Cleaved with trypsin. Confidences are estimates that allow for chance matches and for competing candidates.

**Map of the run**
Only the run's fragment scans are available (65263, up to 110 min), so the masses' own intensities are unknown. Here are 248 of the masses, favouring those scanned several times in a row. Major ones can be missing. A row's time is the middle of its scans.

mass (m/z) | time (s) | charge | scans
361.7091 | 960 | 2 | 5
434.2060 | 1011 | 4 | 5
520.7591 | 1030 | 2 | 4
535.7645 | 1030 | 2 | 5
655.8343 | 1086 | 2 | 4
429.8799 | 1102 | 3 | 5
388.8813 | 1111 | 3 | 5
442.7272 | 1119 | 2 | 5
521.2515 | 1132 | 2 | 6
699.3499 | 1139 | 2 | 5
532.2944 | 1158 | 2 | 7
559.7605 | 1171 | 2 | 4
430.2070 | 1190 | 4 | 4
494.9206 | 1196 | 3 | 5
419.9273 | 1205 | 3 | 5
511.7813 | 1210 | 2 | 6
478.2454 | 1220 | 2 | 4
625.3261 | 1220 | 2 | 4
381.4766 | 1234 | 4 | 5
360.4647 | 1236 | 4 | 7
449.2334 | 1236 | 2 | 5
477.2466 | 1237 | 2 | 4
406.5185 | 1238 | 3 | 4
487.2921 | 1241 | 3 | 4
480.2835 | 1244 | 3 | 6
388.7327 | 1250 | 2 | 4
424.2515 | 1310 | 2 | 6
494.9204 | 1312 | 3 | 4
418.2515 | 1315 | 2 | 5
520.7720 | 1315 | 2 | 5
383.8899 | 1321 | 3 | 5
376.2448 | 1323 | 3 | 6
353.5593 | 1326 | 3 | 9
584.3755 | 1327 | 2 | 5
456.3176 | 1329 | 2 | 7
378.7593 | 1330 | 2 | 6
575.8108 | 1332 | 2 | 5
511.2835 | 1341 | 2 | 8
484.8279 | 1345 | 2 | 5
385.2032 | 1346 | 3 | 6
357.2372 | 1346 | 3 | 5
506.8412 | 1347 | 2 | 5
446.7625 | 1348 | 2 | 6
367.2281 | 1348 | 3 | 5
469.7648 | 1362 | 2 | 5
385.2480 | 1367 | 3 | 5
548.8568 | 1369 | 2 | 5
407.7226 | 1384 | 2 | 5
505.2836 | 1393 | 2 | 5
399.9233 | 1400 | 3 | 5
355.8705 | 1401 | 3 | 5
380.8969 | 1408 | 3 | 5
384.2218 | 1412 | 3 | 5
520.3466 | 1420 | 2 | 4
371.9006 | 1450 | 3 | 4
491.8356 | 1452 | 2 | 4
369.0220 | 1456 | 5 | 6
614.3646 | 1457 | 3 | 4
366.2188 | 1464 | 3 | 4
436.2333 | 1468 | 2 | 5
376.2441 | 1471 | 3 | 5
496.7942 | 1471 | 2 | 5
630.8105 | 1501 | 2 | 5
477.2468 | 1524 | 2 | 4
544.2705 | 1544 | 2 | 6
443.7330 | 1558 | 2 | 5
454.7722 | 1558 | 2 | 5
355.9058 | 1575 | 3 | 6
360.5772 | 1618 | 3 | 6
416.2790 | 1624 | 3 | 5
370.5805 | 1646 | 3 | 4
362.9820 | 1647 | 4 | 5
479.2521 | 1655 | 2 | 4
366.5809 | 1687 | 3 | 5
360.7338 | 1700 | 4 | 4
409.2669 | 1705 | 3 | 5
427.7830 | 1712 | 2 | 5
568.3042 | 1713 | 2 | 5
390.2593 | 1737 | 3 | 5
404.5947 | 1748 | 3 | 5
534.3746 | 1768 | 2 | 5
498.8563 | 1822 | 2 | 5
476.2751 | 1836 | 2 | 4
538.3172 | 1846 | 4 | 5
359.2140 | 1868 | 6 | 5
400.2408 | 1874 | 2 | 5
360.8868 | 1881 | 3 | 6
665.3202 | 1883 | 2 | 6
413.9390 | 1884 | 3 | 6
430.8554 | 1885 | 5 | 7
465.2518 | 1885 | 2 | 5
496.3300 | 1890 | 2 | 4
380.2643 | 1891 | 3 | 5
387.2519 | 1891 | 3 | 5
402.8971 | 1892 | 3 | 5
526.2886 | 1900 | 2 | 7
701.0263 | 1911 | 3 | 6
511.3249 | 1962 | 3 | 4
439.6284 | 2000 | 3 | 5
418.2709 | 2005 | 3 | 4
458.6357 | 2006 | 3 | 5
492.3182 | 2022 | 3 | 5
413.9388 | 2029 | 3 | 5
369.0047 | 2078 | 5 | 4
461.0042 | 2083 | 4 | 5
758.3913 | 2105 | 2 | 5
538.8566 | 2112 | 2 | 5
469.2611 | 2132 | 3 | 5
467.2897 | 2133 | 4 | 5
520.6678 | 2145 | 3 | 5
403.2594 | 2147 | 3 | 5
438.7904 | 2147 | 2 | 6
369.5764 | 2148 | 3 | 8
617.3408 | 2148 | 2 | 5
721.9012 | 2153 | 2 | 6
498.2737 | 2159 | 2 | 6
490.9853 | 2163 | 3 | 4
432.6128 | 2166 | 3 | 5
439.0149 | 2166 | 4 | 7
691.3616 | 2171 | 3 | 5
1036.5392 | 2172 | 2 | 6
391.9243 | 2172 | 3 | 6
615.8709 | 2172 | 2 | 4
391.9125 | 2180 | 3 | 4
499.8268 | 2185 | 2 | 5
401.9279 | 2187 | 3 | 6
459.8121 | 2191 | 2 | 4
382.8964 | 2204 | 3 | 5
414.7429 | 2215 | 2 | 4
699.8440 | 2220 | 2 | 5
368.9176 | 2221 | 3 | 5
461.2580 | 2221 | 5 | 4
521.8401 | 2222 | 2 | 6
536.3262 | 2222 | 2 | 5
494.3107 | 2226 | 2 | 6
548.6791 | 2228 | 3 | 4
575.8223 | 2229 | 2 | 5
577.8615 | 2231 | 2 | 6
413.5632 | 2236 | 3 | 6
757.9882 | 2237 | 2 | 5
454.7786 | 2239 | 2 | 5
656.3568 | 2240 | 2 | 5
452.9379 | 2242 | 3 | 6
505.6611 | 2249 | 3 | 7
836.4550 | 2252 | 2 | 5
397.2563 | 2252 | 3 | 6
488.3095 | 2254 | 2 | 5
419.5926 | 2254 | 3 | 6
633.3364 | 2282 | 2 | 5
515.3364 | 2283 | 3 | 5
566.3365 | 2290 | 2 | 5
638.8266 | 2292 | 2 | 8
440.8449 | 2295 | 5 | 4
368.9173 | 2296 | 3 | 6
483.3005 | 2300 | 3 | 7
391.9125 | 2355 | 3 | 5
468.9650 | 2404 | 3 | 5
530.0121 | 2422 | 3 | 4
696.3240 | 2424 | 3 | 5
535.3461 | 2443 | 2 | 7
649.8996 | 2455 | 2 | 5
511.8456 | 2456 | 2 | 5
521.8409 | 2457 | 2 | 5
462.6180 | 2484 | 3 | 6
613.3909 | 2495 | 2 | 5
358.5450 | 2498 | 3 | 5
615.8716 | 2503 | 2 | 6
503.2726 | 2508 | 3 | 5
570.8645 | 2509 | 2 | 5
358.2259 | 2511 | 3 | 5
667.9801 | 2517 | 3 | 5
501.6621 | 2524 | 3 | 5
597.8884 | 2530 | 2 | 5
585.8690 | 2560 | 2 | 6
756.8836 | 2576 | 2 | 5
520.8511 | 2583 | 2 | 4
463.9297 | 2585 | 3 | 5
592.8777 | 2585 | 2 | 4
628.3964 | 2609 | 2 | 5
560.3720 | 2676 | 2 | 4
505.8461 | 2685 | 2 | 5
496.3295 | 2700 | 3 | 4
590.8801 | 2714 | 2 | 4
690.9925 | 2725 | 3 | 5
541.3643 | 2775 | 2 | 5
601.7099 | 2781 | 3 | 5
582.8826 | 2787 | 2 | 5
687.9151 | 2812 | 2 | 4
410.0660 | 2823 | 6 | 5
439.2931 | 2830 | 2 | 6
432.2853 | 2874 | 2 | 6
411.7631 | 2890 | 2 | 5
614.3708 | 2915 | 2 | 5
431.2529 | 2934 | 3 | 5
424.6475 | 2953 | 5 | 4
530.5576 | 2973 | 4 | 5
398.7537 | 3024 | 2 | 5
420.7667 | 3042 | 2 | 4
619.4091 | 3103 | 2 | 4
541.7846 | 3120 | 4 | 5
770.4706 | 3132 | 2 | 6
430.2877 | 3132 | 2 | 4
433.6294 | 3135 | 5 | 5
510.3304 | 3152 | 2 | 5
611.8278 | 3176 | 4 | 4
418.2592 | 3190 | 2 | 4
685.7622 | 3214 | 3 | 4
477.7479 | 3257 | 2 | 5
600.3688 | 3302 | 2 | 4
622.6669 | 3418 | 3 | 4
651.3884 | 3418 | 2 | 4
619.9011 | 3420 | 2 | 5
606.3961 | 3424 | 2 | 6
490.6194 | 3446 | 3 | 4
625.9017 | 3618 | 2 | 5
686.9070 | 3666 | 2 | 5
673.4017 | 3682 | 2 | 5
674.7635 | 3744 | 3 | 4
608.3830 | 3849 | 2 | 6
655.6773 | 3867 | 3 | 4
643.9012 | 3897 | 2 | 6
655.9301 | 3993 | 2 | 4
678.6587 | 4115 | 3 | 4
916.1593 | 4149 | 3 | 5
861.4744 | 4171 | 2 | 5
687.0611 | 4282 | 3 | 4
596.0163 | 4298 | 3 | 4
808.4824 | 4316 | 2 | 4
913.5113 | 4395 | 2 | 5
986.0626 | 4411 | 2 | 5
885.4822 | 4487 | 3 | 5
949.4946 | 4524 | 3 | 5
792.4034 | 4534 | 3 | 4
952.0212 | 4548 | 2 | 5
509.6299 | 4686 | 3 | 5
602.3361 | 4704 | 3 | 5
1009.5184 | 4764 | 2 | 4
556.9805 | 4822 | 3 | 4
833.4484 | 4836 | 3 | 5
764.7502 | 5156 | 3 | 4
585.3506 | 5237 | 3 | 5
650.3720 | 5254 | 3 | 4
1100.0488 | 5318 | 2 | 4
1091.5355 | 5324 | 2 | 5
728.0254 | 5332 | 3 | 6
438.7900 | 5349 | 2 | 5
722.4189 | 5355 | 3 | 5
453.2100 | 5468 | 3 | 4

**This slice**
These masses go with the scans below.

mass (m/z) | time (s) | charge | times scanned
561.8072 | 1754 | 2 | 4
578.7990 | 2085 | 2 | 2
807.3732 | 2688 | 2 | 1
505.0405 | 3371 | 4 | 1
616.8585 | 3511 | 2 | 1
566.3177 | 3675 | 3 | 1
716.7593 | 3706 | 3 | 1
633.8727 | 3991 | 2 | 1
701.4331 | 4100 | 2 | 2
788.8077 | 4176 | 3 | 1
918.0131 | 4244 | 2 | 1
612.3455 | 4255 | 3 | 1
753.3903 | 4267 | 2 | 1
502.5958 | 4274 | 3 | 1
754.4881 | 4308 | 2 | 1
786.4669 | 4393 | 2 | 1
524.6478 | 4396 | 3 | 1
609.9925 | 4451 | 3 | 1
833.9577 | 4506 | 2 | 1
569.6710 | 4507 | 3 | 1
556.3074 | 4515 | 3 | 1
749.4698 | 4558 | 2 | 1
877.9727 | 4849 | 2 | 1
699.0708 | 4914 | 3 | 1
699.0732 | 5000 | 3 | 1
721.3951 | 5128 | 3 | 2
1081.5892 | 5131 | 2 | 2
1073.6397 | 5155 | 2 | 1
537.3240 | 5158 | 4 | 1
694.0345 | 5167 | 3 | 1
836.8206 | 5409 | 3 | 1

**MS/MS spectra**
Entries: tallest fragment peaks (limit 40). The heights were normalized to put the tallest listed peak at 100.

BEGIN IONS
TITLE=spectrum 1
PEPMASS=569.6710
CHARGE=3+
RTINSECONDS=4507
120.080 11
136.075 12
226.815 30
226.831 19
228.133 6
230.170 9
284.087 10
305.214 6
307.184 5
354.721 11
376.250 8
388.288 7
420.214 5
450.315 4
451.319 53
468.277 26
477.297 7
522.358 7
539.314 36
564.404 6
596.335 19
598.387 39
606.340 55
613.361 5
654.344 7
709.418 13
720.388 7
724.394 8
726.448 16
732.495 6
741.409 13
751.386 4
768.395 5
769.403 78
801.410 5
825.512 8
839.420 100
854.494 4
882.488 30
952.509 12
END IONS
Interpreted peaks: 451.319 y_1 +K[TMTpro], 598.387 y_2 +F, 726.448 y_3 +Q, 825.512 y_4 +V, 376.250 b_1 +[TMTpro]-A, 477.297 b_2 +T, 606.340 b_3 +E, 769.403 b_4 +Y, 882.488 b_5 +I, 709.418 y_3-NH3, 751.386 b_4-H2O, 741.409 a_4, 854.494 a_5, 228.133 int VQ, 120.080 immonium F, 136.075 immonium Y, 305.214 cleaved tag
Matches: {"[TMTpro]-ATEYIVQFK[TMTpro]": 0.99}

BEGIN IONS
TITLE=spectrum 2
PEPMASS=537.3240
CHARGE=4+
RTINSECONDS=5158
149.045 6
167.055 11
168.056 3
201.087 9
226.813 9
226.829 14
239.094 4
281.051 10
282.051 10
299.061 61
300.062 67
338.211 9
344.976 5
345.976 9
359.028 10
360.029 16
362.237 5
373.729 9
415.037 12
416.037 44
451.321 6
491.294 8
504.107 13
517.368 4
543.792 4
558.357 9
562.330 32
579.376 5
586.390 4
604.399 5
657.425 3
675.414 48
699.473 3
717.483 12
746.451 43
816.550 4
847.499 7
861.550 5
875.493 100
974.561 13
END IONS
Interpreted peaks: 451.321 y_1 +K[TMTpro], 579.376 y_2 +Q, 362.237 b_1 +[TMTpro]-G, 558.357 b_3 +PV, 657.425 b_4 +V
Matches: {"[TMTpro]-GPVVDENALIAALQK[TMTpro]": 0.90}

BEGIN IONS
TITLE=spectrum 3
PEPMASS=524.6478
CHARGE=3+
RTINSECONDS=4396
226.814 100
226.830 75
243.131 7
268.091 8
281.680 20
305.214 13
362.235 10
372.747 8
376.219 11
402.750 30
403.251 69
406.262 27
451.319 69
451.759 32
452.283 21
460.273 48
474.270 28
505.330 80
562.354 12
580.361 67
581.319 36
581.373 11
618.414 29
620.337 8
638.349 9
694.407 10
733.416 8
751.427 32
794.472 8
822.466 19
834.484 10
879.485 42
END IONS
Interpreted peaks: 451.319 y_1 +K[TMTpro], 580.361 y_2 +E, 452.283 b_1 +[TMTpro]-F, 581.319 b_2 +E, 694.407 b_3 +L, 751.427 b_4 +G, 822.466 b_5 +A, 879.485 b_6 +G, 562.354 y_2-H2O, 281.680 y_2-H2O++, 733.416 b_4-H2O, 794.472 a_5, 305.214 cleaved tag
Matches: {"[TMTpro]-FELGAGIEK[TMTpro]": 0.99}

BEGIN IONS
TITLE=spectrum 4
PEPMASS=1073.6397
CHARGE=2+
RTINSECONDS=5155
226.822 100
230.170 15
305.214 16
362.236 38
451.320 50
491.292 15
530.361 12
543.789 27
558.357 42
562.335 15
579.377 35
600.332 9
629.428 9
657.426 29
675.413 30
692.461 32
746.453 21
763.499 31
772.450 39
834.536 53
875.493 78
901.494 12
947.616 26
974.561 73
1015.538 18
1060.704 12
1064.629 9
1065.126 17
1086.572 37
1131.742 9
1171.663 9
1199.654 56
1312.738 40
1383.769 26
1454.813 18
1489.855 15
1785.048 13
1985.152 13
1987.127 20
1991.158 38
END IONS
Same neutral mass as scan 2, in a different charge state and at about the same time. The peaks in common include that scan's b_1, b_3, b_4, y_1 and y_2.
Interpreted peaks: 451.320 y_1 +K[TMTpro], 579.377 y_2 +Q, 692.461 y_3 +L, 763.499 y_4 +A, 834.536 y_5 +A, 947.616 y_6 +I, 1060.704 y_7 +L, 1131.742 y_8 +A, 1489.855 y_11 +DEN, 1785.048 y_14 +PVV, 362.236 b_1 +[TMTpro]-G, 558.357 b_3 +PV, 657.426 b_4 +V, 772.450 b_5 +D, 901.494 b_6 +E, 1015.538 b_7 +N, 1086.572 b_8 +A, 1199.654 b_9 +L, 1312.738 b_10 +I, 1383.769 b_11 +A, 1454.813 b_12 +A, 530.361 a_3, 629.428 a_4, 1171.663 a_9, 1064.629 parent-H2O++, 1065.126 parent-NH3++, 305.214 cleaved tag
Matches: {"[TMTpro]-GPVVDENALIAALQK[TMTpro]": 0.99}

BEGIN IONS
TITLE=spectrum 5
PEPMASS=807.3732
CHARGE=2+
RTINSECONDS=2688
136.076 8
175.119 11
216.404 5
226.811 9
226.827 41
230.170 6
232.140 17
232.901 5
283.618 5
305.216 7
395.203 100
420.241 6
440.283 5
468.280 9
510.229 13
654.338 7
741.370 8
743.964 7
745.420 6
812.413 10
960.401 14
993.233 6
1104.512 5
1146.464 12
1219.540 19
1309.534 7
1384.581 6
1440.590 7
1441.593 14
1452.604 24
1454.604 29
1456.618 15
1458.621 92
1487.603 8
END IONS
Interpreted peaks: 175.119 y_1 +R, 395.203 y_3 +GY, 510.229 y_4 +D, 960.401 y_8, 1146.464 y_10 +GE, 468.280 b_1 +[TMTpro]-Y, 654.338 b_3 +GE, 741.370 b_4 +S, 812.413 b_5 +A, 1104.512 b_7 +YE, 1219.540 b_8 +D, 440.283 a_1, 136.076 immonium Y, 305.216 cleaved tag
Matches: {"[TMTpro]-YGESAYEDGYR": 0.98}

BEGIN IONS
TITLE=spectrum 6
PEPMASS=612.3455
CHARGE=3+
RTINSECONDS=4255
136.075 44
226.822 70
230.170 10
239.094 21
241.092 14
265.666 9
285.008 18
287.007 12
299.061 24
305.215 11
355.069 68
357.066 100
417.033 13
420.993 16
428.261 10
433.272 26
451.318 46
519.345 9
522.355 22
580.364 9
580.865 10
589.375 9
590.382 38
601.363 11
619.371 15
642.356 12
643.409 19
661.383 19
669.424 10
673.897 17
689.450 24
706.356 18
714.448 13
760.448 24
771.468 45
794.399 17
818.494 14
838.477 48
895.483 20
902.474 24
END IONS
Interpreted peaks: 451.318 y_1 +K[TMTpro], 522.355 y_2 +A, 669.424 y_3 +F, 619.371 b_4, 895.483 b_6 +FE, 601.363 b_4-H2O, 305.215 cleaved tag
Matches: {"[TMTpro]-GVASFEPSSFAK[TMTpro]": 0.90}

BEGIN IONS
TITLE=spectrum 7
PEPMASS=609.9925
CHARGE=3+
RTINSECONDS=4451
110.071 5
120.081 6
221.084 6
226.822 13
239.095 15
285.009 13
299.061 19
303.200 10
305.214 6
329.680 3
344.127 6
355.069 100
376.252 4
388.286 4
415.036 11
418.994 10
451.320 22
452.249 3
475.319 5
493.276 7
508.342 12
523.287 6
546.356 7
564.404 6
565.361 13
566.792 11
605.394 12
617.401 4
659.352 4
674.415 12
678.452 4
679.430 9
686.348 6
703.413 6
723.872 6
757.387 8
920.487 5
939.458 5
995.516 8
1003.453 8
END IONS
Interpreted peaks: 451.320 y_1 +K[TMTpro], 565.361 y_2 +N, 678.452 y_3 +I, 452.249 b_1 +[TMTpro]-M[Oxidation], 523.287 b_2 +A, 686.348 b_3 +Y, 757.387 b_4 +A, 1003.453 b_6 +MD, 939.458 b_6-CH4SO, 120.081 immonium F, 305.214 cleaved tag
Matches: {"[TMTpro]-M[Oxidation]AYAMDFINK[TMTpro]": 0.99}

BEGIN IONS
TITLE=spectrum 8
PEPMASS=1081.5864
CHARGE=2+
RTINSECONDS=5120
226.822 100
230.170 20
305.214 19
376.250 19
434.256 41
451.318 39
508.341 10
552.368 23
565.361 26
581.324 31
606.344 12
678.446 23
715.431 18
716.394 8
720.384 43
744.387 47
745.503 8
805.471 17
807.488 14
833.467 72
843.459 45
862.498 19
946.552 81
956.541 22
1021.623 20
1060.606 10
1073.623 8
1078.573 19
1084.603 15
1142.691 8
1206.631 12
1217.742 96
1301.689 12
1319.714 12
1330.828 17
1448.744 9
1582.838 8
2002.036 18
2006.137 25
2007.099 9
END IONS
Interpreted peaks: 451.318 y_1 +K[TMTpro], 552.368 y_2 +T, 715.431 y_3 +Y, 862.498 y_4 +F, 1078.573 y_6 +SE, 1206.631 y_7 +Q, 1319.714 y_8 +L, 434.256 b_1 +[TMTpro]-E, 581.324 b_2 +F, 744.387 b_3 +Y, 843.459 b_4 +V, 956.541 b_5 +L, 1084.603 b_6 +Q, 716.394 a_3, 305.214 cleaved tag
Matches: {"[TMTpro]-EFYVLQSEFYTK[TMTpro]": 0.99}

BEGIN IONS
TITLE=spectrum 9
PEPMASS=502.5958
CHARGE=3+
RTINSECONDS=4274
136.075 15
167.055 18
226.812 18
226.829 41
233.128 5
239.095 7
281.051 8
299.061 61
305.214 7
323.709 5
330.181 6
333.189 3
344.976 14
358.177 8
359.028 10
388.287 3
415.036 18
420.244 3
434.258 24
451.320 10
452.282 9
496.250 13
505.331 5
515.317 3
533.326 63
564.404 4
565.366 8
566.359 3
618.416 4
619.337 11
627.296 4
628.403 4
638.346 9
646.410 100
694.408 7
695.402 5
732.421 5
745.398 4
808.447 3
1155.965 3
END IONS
Interpreted peaks: 333.189 y_3 +ASR, 496.250 y_4 +Y, 627.296 y_5 +M, 452.282 b_1 +[TMTpro]-F, 565.366 b_2 +L, 694.408 b_3 +E, 808.447 b_4 +N, 136.075 immonium Y, 305.214 cleaved tag
Matches: {"[TMTpro]-FLENAMYASR": 0.90}

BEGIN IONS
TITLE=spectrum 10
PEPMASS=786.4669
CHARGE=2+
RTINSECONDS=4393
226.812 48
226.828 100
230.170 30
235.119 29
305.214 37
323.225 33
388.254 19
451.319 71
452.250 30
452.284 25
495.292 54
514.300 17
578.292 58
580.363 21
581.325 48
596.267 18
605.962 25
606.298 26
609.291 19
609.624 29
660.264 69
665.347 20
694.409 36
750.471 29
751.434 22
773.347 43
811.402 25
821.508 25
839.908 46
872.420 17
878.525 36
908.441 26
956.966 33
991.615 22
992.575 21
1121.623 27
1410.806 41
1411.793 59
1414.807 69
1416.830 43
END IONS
The same neutral mass as scan 3, at another charge and at about the same time. Recurring here: scan 3's b_1, b_2, b_3, b_4, y_1 and y_2.
Interpreted peaks: 451.319 y_1 +K[TMTpro], 580.363 y_2 +E, 750.471 y_4 +GI, 821.508 y_5 +A, 878.525 y_6 +G, 991.615 y_7 +L, 452.284 b_1 +[TMTpro]-F, 581.325 b_2 +E, 694.409 b_3 +L, 751.434 b_4 +G, 992.575 b_7 +AGI, 1121.623 b_8 +E, 305.214 cleaved tag
Matches: {"[TMTpro]-FELGAGIEK[TMTpro]": 0.99}

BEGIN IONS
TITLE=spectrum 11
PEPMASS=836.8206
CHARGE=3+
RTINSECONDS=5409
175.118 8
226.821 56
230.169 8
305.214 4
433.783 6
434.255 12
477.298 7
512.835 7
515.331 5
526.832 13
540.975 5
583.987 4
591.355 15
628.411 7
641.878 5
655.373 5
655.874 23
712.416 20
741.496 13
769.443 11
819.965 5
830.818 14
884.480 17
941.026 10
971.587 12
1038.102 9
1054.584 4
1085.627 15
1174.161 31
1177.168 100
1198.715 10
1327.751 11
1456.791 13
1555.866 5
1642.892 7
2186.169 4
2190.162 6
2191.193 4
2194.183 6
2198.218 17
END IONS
Interpreted peaks: 175.118 y_1 +R, 515.331 y_4 +NLL, 628.411 y_5 +L, 741.496 y_6 +L, 971.587 y_8 +TE, 1085.627 y_9 +N, 1198.715 y_10 +L, 1327.751 y_11 +E, 1456.791 y_12 +E, 1555.866 y_13 +V, 1642.892 y_14 +S, 1038.102 y_15++ +K[TMTpro], 434.255 b_1 +[TMTpro]-E, 433.783 b_2++ +K[TMTpro], 477.298 b_3++ +S, 526.832 b_4++ +V, 591.355 b_5++ +E, 655.874 b_6++ +E, 712.416 b_7++ +L, 769.443 b_8++ +N, 819.965 b_9++ +T, 884.480 b_10++ +E, 941.026 b_11++ +L, 1054.584 b_13++ +LN, 655.373 y_11-H2O++, 830.818 parent-H2O+++, 305.214 cleaved tag
Matches: {"[TMTpro]-EK[TMTpro]SVEELNTELLNLLR": 0.99}

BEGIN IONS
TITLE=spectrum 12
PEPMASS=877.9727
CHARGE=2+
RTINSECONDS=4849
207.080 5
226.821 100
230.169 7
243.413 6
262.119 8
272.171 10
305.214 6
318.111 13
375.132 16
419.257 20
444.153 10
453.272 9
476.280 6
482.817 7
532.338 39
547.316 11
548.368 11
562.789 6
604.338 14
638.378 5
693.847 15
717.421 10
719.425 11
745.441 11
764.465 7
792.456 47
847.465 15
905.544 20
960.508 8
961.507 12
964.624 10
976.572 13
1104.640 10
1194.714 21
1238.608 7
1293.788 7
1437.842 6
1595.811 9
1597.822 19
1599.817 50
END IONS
Interpreted peaks: 272.171 y_2 +PR, 964.624 y_5 +FLK[TMTpro], 1194.714 y_7 +TE, 1293.788 y_8 +V, 1437.842 y_10 +GS, 719.425 y_10++, 318.111 b_2 +[Acetyl]-M[Oxidation]Q, 375.132 b_3 +G, 444.153 b_4-H2O, 305.214 cleaved tag
Matches: {"[Acetyl]-M[Oxidation]QGSVTEFLK[TMTpro]PR": 0.99}

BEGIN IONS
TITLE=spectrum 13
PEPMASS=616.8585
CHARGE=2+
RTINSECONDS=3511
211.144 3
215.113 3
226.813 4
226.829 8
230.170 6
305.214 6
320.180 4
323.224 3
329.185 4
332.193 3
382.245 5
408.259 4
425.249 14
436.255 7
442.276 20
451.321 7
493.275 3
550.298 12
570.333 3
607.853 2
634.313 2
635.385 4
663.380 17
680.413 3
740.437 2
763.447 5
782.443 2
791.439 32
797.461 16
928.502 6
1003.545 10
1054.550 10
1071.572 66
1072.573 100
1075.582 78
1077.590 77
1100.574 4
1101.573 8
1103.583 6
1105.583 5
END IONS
Interpreted peaks: 442.276 y_4, 570.333 y_5 +Q, 740.437 y_7 +GL, 797.461 y_8 +G, 436.255 b_1 +[TMTpro]-M, 493.275 b_2 +G, 550.298 b_3 +G, 663.380 b_4 +L, 791.439 b_5 +Q, 215.113 y_2-NH3, 425.249 y_4-NH3, 408.259 a_1, 635.385 a_4, 763.447 a_5, 607.853 parent-H2O++, 305.214 cleaved tag
Matches: {"[TMTpro]-MGGLQPLGR": 0.99}

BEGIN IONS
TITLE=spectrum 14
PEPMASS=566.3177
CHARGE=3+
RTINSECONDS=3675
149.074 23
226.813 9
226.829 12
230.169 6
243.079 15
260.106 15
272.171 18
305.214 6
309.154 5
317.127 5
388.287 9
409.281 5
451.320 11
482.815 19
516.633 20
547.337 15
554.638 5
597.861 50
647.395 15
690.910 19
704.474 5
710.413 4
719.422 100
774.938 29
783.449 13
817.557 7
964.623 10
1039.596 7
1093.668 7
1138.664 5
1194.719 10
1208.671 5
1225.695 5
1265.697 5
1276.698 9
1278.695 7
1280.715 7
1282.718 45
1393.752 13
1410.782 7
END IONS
Relative to scan 12, this peptide measures about 58.00 Da lighter. The peaks in common include scan 12's y_2, y_5, y_7 and y_10++. Shifted by that mass: scan 12's b_2 to 260.106, b_3 to 317.127.
Interpreted peaks: 272.171 y_2 +PR, 704.474 y_3 +K[TMTpro], 817.557 y_4 +L, 409.281 y_4++, 964.623 y_5 +F, 482.815 y_5++, 1093.668 y_6 +E, 547.337 y_6++, 1194.719 y_7 +T, 597.861 y_7++, 647.395 y_8++ +V, 690.910 y_9++ +S, 719.422 y_10++ +G, 783.449 y_11++ +Q, 260.106 b_2 +MQ, 317.127 b_3 +G, 710.413 y_10-H2O++, 774.938 y_11-NH3++, 243.079 b_2-NH3, 305.214 cleaved tag
Matches: {"MQGSVTEFLK[TMTpro]PR": 0.99}

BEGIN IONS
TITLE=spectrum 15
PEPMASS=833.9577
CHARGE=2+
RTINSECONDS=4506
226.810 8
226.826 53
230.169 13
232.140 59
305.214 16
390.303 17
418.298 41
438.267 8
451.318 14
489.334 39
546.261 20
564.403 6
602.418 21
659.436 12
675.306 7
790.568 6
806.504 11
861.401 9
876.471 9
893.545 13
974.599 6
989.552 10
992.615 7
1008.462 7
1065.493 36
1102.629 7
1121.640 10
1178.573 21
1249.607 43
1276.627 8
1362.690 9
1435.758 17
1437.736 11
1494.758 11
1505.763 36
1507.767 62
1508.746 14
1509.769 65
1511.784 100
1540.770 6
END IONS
Interpreted peaks: 232.140 y_2 +GR, 546.261 y_5 +QAD, 675.306 y_6 +E, 861.401 y_8 +SV, 1008.462 y_9 +F, 1065.493 y_10 +G, 1178.573 y_11 +L, 1249.607 y_12 +A, 418.298 b_1 +[TMTpro]-L, 489.334 b_2 +A, 602.418 b_3 +L, 659.436 b_4 +G, 806.504 b_5 +F, 893.545 b_6 +S, 992.615 b_7 +V, 1121.640 b_8 +E, 1435.758 b_11 +QAD, 974.599 b_7-H2O, 390.303 a_1, 305.214 cleaved tag
Matches: {"[TMTpro]-LALGFSVEQADGR": 0.99}

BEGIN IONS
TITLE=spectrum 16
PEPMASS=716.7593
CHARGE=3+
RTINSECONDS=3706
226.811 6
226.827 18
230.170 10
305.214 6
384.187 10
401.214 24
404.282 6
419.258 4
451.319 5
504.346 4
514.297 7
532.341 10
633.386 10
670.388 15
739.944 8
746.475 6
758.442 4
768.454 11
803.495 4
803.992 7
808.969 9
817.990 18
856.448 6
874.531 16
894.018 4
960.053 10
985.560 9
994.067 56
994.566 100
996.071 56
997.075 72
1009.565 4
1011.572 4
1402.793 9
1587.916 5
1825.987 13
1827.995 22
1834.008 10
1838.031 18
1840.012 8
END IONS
Interpreted peaks: 401.214 y_3 +PER, 514.297 y_4 +I, 670.388 y_6 +GV, 856.448 y_8 +GE, 1402.793 y_11 +GGK[TMTpro], 758.442 y_12++ +L, 808.969 y_13++ +T, 894.018 y_15++ +GI, 419.258 b_2 +[TMTpro]-GG, 532.341 b_3 +I, 633.386 b_4 +T, 746.475 b_5 +L, 803.495 b_6 +G, 739.944 b_10++, 768.454 b_11++ +G, 817.990 b_12++ +V, 874.531 b_13++ +I, 384.187 y_3-NH3, 504.346 a_3, 305.214 cleaved tag
Matches: {"[TMTpro]-GGITLGGK[TMTpro]GEGVIPER": 0.99}

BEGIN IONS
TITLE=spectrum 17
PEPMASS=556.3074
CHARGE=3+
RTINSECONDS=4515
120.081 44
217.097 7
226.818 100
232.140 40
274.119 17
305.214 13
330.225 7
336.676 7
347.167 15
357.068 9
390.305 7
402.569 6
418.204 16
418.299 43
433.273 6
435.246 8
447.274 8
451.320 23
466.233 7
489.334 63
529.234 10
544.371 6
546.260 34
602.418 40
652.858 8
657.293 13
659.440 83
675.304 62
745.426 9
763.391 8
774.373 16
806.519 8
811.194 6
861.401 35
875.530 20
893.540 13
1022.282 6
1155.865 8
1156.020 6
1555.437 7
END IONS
The same neutral mass as scan 15, at another charge and at about the same time. Shared peaks include that scan's b_2, b_3, b_4, b_6, y_2, y_5, y_6 and y_8.
Interpreted peaks: 232.140 y_2 +GR, 347.167 y_3 +D, 418.204 y_4 +A, 546.260 y_5 +Q, 675.304 y_6 +E, 774.373 y_7 +V, 861.401 y_8 +S, 418.299 b_1 +[TMTpro]-L, 489.334 b_2 +A, 602.418 b_3 +L, 659.440 b_4 +G, 893.540 b_6 +FS, 529.234 y_5-NH3, 657.293 y_6-H2O, 875.530 b_6-H2O, 390.305 a_1, 120.081 immonium F, 305.214 cleaved tag
Matches: {"[TMTpro]-LALGFSVEQADGR": 0.99}

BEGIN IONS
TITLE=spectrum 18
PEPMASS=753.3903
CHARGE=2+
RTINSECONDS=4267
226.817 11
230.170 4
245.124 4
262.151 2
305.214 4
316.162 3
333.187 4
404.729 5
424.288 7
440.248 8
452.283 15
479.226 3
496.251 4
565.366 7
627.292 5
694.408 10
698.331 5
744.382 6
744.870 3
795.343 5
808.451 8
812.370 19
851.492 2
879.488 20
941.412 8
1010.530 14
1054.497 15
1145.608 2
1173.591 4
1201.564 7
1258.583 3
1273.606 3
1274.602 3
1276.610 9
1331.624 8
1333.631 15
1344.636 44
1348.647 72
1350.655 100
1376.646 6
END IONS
Same neutral mass as scan 9, in a different charge state and at about the same time. The peaks in common include scan 9's b_1, b_2, b_3, b_4, y_3, y_4 and y_5.
Interpreted peaks: 262.151 y_2 +SR, 333.187 y_3 +A, 496.251 y_4 +Y, 627.292 y_5 +M, 698.331 y_6 +A, 812.370 y_7 +N, 941.412 y_8 +E, 1054.497 y_9 +L, 452.283 b_1 +[TMTpro]-F, 565.366 b_2 +L, 694.408 b_3 +E, 808.451 b_4 +N, 879.488 b_5 +A, 1010.530 b_6 +M, 1173.591 b_7 +Y, 245.124 y_2-NH3, 316.162 y_3-NH3, 479.226 y_4-NH3, 795.343 y_7-NH3, 424.288 a_1, 851.492 a_5, 744.382 parent-H2O++, 744.870 parent-NH3++, 305.214 cleaved tag
Matches: {"[TMTpro]-FLENAMYASR": 0.99}

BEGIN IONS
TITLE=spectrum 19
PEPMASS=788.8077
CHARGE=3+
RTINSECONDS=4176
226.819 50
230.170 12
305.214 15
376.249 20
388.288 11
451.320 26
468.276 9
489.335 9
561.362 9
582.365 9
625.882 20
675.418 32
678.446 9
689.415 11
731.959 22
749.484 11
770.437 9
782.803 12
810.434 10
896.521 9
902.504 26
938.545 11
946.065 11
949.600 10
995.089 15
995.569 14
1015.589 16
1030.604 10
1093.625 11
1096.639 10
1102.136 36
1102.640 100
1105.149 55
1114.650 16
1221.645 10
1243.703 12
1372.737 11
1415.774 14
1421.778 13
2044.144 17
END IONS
Interpreted peaks: 902.504 y_9, 1015.589 y_10 +L, 1114.650 y_11 +V, 1243.703 y_12 +E, 1372.737 y_13 +E, 938.545 y_15++ +AK[TMTpro], 995.089 y_16++ +L, 376.249 b_1 +[TMTpro]-A, 489.335 b_2 +L, 561.362 b_5++ +AK[TMTpro]E, 625.882 b_6++ +E, 675.418 b_7++ +V, 731.959 b_8++ +L, 896.521 b_12++, 946.065 b_13++ +V, 1096.639 y_11-H2O, 782.803 parent-H2O+++, 305.214 cleaved tag
Matches: {"[TMTpro]-ALAK[TMTpro]EEVLGNSAVIVSR": 0.99}

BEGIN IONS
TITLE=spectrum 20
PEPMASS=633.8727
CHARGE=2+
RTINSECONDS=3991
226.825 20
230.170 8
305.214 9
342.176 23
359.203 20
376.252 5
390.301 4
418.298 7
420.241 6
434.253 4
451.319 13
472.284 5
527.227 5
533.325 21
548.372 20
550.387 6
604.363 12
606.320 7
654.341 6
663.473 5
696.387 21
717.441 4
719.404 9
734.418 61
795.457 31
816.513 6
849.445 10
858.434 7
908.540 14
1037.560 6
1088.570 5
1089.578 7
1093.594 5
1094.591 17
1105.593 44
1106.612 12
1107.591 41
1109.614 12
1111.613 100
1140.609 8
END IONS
Interpreted peaks: 359.203 y_3 +PSR, 472.284 y_4 +I, 734.418 y_6 +YV, 849.445 y_7 +D, 418.298 b_1 +[TMTpro]-L, 533.325 b_2 +D, 696.387 b_3 +Y, 795.457 b_4 +V, 908.540 b_5 +I, 342.176 y_3-NH3, 390.301 a_1, 305.214 cleaved tag
Matches: {"[TMTpro]-LDYVIPSR": 0.99}

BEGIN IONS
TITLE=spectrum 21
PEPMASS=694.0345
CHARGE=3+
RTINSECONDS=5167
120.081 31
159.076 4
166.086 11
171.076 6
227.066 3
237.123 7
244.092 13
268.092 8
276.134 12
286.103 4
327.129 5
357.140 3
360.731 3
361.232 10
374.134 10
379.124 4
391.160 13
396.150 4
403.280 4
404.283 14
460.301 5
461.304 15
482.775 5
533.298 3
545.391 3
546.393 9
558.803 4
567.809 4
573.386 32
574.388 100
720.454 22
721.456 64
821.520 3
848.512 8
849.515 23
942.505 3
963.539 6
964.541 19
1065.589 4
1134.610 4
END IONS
Interpreted peaks: 942.505 y_8, 120.081 immonium F
Matches: {"[TMTpro]-LAFNQEMPPLMSIER": 0.60, "[TMTpro]-VFSLAGDASNRRYYR selected as M+1": 0.05}
Another sequence also explains some of the peaks.
Further peaks fit a co-eluting peptide: [TMTpro]-VGLFQDTSAF (2+, m/z 694.87): 166.086 y_1, 237.123 y_2, 461.304 b_2, 574.388 b_3, 721.456 b_4, 849.515 b_5, 964.541 b_6, 1065.589 b_7

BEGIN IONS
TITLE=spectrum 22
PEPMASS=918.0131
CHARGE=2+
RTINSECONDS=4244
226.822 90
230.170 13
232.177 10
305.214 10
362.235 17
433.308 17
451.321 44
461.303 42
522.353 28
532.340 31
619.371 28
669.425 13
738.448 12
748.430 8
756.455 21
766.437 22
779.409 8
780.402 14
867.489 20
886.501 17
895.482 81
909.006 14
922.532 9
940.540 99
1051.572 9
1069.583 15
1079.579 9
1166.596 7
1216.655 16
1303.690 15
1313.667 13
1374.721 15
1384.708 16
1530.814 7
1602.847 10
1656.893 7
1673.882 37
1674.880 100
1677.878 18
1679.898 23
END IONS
Same neutral mass as scan 6, in a different charge state and at about the same time. The peaks in common include scan 6's b_4, b_6, y_1, y_2 and y_3.
Interpreted peaks: 451.321 y_1 +K[TMTpro], 522.353 y_2 +A, 669.425 y_3 +F, 756.455 y_4 +S, 940.540 y_6 +PS, 1069.583 y_7 +E, 1216.655 y_8 +F, 1303.690 y_9 +S, 1374.721 y_10 +A, 362.235 b_1 +[TMTpro]-G, 461.303 b_2 +V, 532.340 b_3 +A, 619.371 b_4 +S, 766.437 b_5 +F, 895.482 b_6 +E, 1166.596 b_9 +PSS, 1313.667 b_10 +F, 1384.708 b_11 +A, 738.448 y_4-H2O, 922.532 y_6-H2O, 1051.572 y_7-H2O, 748.430 b_5-H2O, 433.308 a_2, 867.489 a_6, 909.006 parent-H2O++, 305.214 cleaved tag
Matches: {"[TMTpro]-GVASFEPSSFAK[TMTpro]": 0.99}

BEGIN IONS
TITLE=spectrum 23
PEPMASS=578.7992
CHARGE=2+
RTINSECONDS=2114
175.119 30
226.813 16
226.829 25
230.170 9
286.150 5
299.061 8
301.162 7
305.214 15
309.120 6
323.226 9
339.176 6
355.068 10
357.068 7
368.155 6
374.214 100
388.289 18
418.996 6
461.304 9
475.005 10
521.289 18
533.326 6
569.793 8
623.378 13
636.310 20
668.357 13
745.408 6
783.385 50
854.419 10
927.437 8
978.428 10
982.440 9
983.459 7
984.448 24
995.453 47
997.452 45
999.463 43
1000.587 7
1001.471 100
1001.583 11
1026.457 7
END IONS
Interpreted peaks: 175.119 y_1 +R, 374.214 y_3 +AQ, 636.310 y_5 +FD, 521.289 b_2 +[TMTpro]-SE, 668.357 b_3 +F, 783.385 b_4 +D, 854.419 b_5 +A, 286.150 y_2-NH3, 569.793 parent-H2O++, 305.214 cleaved tag
Matches: {"[TMTpro]-SEFDAQR": 0.95}

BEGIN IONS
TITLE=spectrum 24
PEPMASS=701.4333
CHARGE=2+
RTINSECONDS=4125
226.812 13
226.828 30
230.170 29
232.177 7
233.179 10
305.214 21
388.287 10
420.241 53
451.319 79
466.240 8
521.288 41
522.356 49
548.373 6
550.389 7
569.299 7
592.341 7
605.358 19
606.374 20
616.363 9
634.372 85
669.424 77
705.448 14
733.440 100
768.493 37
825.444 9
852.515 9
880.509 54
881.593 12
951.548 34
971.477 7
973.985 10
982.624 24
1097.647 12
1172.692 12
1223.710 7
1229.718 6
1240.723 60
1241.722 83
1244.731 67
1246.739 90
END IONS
Interpreted peaks: 451.319 y_1 +K[TMTpro], 522.356 y_2 +A, 669.424 y_3 +F, 768.493 y_4 +V, 982.624 y_6 +TL, 420.241 b_1 +[TMTpro]-D, 521.288 b_2 +T, 634.372 b_3 +L, 733.440 b_4 +V, 880.509 b_5 +F, 951.548 b_6 +A, 616.363 b_3-H2O, 606.374 a_3, 705.448 a_4, 852.515 a_5, 305.214 cleaved tag
Matches: {"[TMTpro]-DTLVFAK[TMTpro]": 0.99}

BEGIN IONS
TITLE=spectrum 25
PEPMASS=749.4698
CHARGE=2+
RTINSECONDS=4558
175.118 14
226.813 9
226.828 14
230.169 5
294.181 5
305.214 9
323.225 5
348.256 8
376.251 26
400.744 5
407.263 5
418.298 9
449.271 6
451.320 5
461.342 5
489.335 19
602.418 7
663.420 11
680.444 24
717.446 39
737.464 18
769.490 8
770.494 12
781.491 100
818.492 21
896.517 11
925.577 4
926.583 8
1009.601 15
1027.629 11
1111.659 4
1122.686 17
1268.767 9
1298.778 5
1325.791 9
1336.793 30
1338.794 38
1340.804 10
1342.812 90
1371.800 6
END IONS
Interpreted peaks: 175.118 y_1 +R, 680.444 y_6, 781.491 y_7 +T, 896.517 y_8 +D, 1009.601 y_9 +I, 1122.686 y_10 +I, 376.251 b_1 +[TMTpro]-A, 489.335 b_2 +I, 602.418 b_3 +I, 717.446 b_4 +D, 818.492 b_5 +T, 1111.659 b_8 +PPV, 663.420 y_6-NH3, 348.256 a_1, 461.342 a_2, 294.181 int PPV, 407.263 int PPVL, 305.214 cleaved tag
Matches: {"[TMTpro]-AIIDTPPVLVR": 0.99}

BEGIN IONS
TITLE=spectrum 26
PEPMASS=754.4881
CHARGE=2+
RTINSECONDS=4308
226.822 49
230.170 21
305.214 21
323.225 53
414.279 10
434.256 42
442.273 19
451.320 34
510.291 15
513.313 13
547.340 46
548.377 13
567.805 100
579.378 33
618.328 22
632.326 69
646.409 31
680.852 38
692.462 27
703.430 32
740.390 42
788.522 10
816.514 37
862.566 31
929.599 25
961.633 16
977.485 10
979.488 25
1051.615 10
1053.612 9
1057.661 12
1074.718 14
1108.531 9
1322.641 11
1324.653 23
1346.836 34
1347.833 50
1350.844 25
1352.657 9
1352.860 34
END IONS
Interpreted peaks: 451.320 y_1 +K[TMTpro], 579.378 y_2 +Q, 692.462 y_3 +I, 862.566 y_5 +GI, 961.633 y_6 +V, 1074.718 y_7 +I, 434.256 b_1 +[TMTpro]-E, 547.340 b_2 +I, 646.409 b_3 +V, 703.430 b_4 +G, 816.514 b_5 +I, 929.599 b_6 +I, 1057.661 b_7 +Q, 788.522 y_4-NH3, 305.214 cleaved tag
Matches: {"[TMTpro]-EIVGIIQK[TMTpro]": 0.99}

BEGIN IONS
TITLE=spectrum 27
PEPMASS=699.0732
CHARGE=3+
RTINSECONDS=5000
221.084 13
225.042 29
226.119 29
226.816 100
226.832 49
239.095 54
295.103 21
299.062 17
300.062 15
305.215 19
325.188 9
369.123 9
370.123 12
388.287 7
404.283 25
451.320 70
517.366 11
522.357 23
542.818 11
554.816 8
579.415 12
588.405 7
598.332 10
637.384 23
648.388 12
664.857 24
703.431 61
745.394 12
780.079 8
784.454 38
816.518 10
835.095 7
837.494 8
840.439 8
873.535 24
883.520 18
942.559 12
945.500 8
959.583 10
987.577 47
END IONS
Interpreted peaks: 451.320 y_1 +K[TMTpro], 522.357 y_2 +A, 637.384 y_3 +N[Deamidated], 784.454 y_4 +F, 883.520 y_5 +V, 554.816 y_7++ +PQ, 404.283 b_1 +[TMTpro]-V, 517.366 b_2 +L, 588.405 b_3 +A, 703.431 b_4 +D, 816.518 b_5 +I, 873.535 b_6 +G, 987.577 b_7 +N, 959.583 a_7, 226.119 int PQ, 325.188 int PQV, 305.215 cleaved tag
Matches: {"[TMTpro]-VLADIGNPQVFN[Deamidated]AK[TMTpro]": 0.99}

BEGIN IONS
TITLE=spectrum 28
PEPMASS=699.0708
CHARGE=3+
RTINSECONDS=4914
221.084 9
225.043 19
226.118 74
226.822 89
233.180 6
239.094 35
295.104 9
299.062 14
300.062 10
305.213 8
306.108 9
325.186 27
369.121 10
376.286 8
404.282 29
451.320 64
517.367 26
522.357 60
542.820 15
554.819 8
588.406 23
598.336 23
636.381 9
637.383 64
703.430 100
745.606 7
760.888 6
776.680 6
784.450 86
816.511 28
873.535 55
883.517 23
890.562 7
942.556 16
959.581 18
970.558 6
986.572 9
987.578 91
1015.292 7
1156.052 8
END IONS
The same precursor as scan 27. Shared peaks include that scan's b_6, b_7, y_1, y_2, y_3, y_4, y_5 and y_7++.
Interpreted peaks: 451.320 y_1 +K[TMTpro], 522.357 y_2 +A, 637.383 y_3 +N[Deamidated], 784.450 y_4 +F, 883.517 y_5 +V, 554.819 y_7++ +PQ, 404.282 b_1 +[TMTpro]-V, 517.367 b_2 +L, 588.406 b_3 +A, 703.430 b_4 +D, 816.511 b_5 +I, 873.535 b_6 +G, 987.578 b_7 +N, 970.558 b_7-NH3, 376.286 a_1, 959.581 a_7, 226.118 int PQ, 325.186 int PQV, 305.213 cleaved tag
Matches: {"[TMTpro]-VLADIGNPQVFN[Deamidated]AK[TMTpro]": 0.99}

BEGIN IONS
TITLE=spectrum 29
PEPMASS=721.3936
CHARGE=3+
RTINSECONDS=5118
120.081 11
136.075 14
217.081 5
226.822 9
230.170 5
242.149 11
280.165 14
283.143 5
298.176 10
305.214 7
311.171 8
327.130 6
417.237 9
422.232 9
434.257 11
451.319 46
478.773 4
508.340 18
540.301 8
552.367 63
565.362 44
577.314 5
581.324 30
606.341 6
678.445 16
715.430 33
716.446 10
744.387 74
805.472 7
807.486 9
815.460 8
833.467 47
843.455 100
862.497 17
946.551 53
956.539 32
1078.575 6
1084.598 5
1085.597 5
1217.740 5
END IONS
The same neutral mass as scan 8, at another charge and at about the same time. Recurring here: scan 8's b_4, b_5, b_6, y_1, y_2, y_3, y_4 and y_6.
Interpreted peaks: 451.319 y_1 +K[TMTpro], 552.367 y_2 +T, 715.430 y_3 +Y, 862.497 y_4 +F, 1078.575 y_6 +SE, 434.257 b_1 +[TMTpro]-E, 581.324 b_2 +F, 744.387 b_3 +Y, 843.455 b_4 +V, 956.539 b_5 +L, 1084.598 b_6 +Q, 815.460 a_4, 217.081 int SE, 242.149 int LQ, 120.081 immonium F, 136.075 immonium Y, 305.214 cleaved tag, 1085.597 b_6 13C
Matches: {"[TMTpro]-EFYVLQSEFYTK[TMTpro]": 0.99}

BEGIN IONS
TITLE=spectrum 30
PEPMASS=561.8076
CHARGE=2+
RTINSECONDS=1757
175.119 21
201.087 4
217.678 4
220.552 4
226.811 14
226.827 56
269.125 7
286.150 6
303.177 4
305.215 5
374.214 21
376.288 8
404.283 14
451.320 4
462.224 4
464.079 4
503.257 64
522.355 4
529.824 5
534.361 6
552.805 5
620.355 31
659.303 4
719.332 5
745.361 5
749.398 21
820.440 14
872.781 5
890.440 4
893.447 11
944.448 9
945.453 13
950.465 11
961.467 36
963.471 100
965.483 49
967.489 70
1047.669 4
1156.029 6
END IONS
Interpreted peaks: 175.119 y_1 +R, 303.177 y_2 +Q, 374.214 y_3 +A, 503.257 y_4 +E, 719.332 y_6 +TD, 404.283 b_1 +[TMTpro]-V, 620.355 b_3 +TD, 749.398 b_4 +E, 820.440 b_5 +A, 286.150 y_2-NH3, 376.288 a_1, 552.805 parent-H2O++, 305.215 cleaved tag
Matches: {"[TMTpro]-VTDEAQR": 0.99}

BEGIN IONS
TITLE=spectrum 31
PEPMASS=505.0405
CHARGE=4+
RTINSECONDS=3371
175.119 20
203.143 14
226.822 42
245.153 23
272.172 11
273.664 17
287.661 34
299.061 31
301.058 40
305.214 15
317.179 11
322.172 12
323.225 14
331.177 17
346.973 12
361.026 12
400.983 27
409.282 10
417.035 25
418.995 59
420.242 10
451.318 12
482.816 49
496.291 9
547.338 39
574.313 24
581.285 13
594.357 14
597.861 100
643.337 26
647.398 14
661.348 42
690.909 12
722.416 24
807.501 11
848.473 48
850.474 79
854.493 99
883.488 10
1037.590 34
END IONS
Relative to scan 14, the neutral mass is about 320.20 Da heavier. Recurring here: scan 14's y_2, y_4++, y_5++, y_6++, y_7++, y_8++ and y_9++.
Interpreted peaks: 175.119 y_1 +R, 272.172 y_2 +P, 409.282 y_4++ +LK[TMTpro], 482.816 y_5++ +F, 547.338 y_6++ +E, 597.861 y_7++ +T, 647.398 y_8++ +V, 690.909 y_9++ +S, 305.214 cleaved tag
Matches: {"[TMTpro]-M[Oxidation]QGSVTEFLK[TMTpro]PR": 0.99}

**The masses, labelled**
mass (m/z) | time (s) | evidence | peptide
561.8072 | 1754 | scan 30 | [TMTpro]-VTDEAQR
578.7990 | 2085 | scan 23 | [TMTpro]-SEFDAQR
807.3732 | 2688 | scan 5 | [TMTpro]-YGESAYEDGYR
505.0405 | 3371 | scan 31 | [TMTpro]-M[Oxidation]QGSVTEFLK[TMTpro]PR
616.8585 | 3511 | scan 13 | [TMTpro]-MGGLQPLGR
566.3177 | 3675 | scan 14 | MQGSVTEFLK[TMTpro]PR
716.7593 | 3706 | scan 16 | [TMTpro]-GGITLGGK[TMTpro]GEGVIPER
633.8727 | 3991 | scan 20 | [TMTpro]-LDYVIPSR
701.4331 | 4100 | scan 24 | [TMTpro]-DTLVFAK[TMTpro]
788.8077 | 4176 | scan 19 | [TMTpro]-ALAK[TMTpro]EEVLGNSAVIVSR
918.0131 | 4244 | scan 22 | [TMTpro]-GVASFEPSSFAK[TMTpro]
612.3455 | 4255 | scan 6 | [TMTpro]-GVASFEPSSFAK[TMTpro]
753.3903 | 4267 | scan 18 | [TMTpro]-FLENAMYASR
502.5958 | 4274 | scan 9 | [TMTpro]-FLENAMYASR
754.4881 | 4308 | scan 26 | [TMTpro]-EIVGIIQK[TMTpro]
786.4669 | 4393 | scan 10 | [TMTpro]-FELGAGIEK[TMTpro]
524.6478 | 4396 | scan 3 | [TMTpro]-FELGAGIEK[TMTpro]
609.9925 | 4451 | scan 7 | [TMTpro]-M[Oxidation]AYAMDFINK[TMTpro]
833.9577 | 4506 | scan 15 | [TMTpro]-LALGFSVEQADGR
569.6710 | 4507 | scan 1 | [TMTpro]-ATEYIVQFK[TMTpro]
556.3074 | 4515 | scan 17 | [TMTpro]-LALGFSVEQADGR
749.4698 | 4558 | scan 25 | [TMTpro]-AIIDTPPVLVR
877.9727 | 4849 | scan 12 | [Acetyl]-M[Oxidation]QGSVTEFLK[TMTpro]PR
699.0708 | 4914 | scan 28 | [TMTpro]-VLADIGNPQVFN[Deamidated]AK[TMTpro]
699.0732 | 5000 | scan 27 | [TMTpro]-VLADIGNPQVFN[Deamidated]AK[TMTpro]
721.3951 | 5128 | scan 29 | [TMTpro]-EFYVLQSEFYTK[TMTpro]
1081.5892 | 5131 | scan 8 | [TMTpro]-EFYVLQSEFYTK[TMTpro]
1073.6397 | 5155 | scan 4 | [TMTpro]-GPVVDENALIAALQK[TMTpro]
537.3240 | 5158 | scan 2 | [TMTpro]-GPVVDENALIAALQK[TMTpro]
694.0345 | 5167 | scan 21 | [TMTpro]-LAFNQEMPPLMSIER (uncertain)
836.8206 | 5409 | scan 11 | [TMTpro]-EK[TMTpro]SVEELNTELLNLLR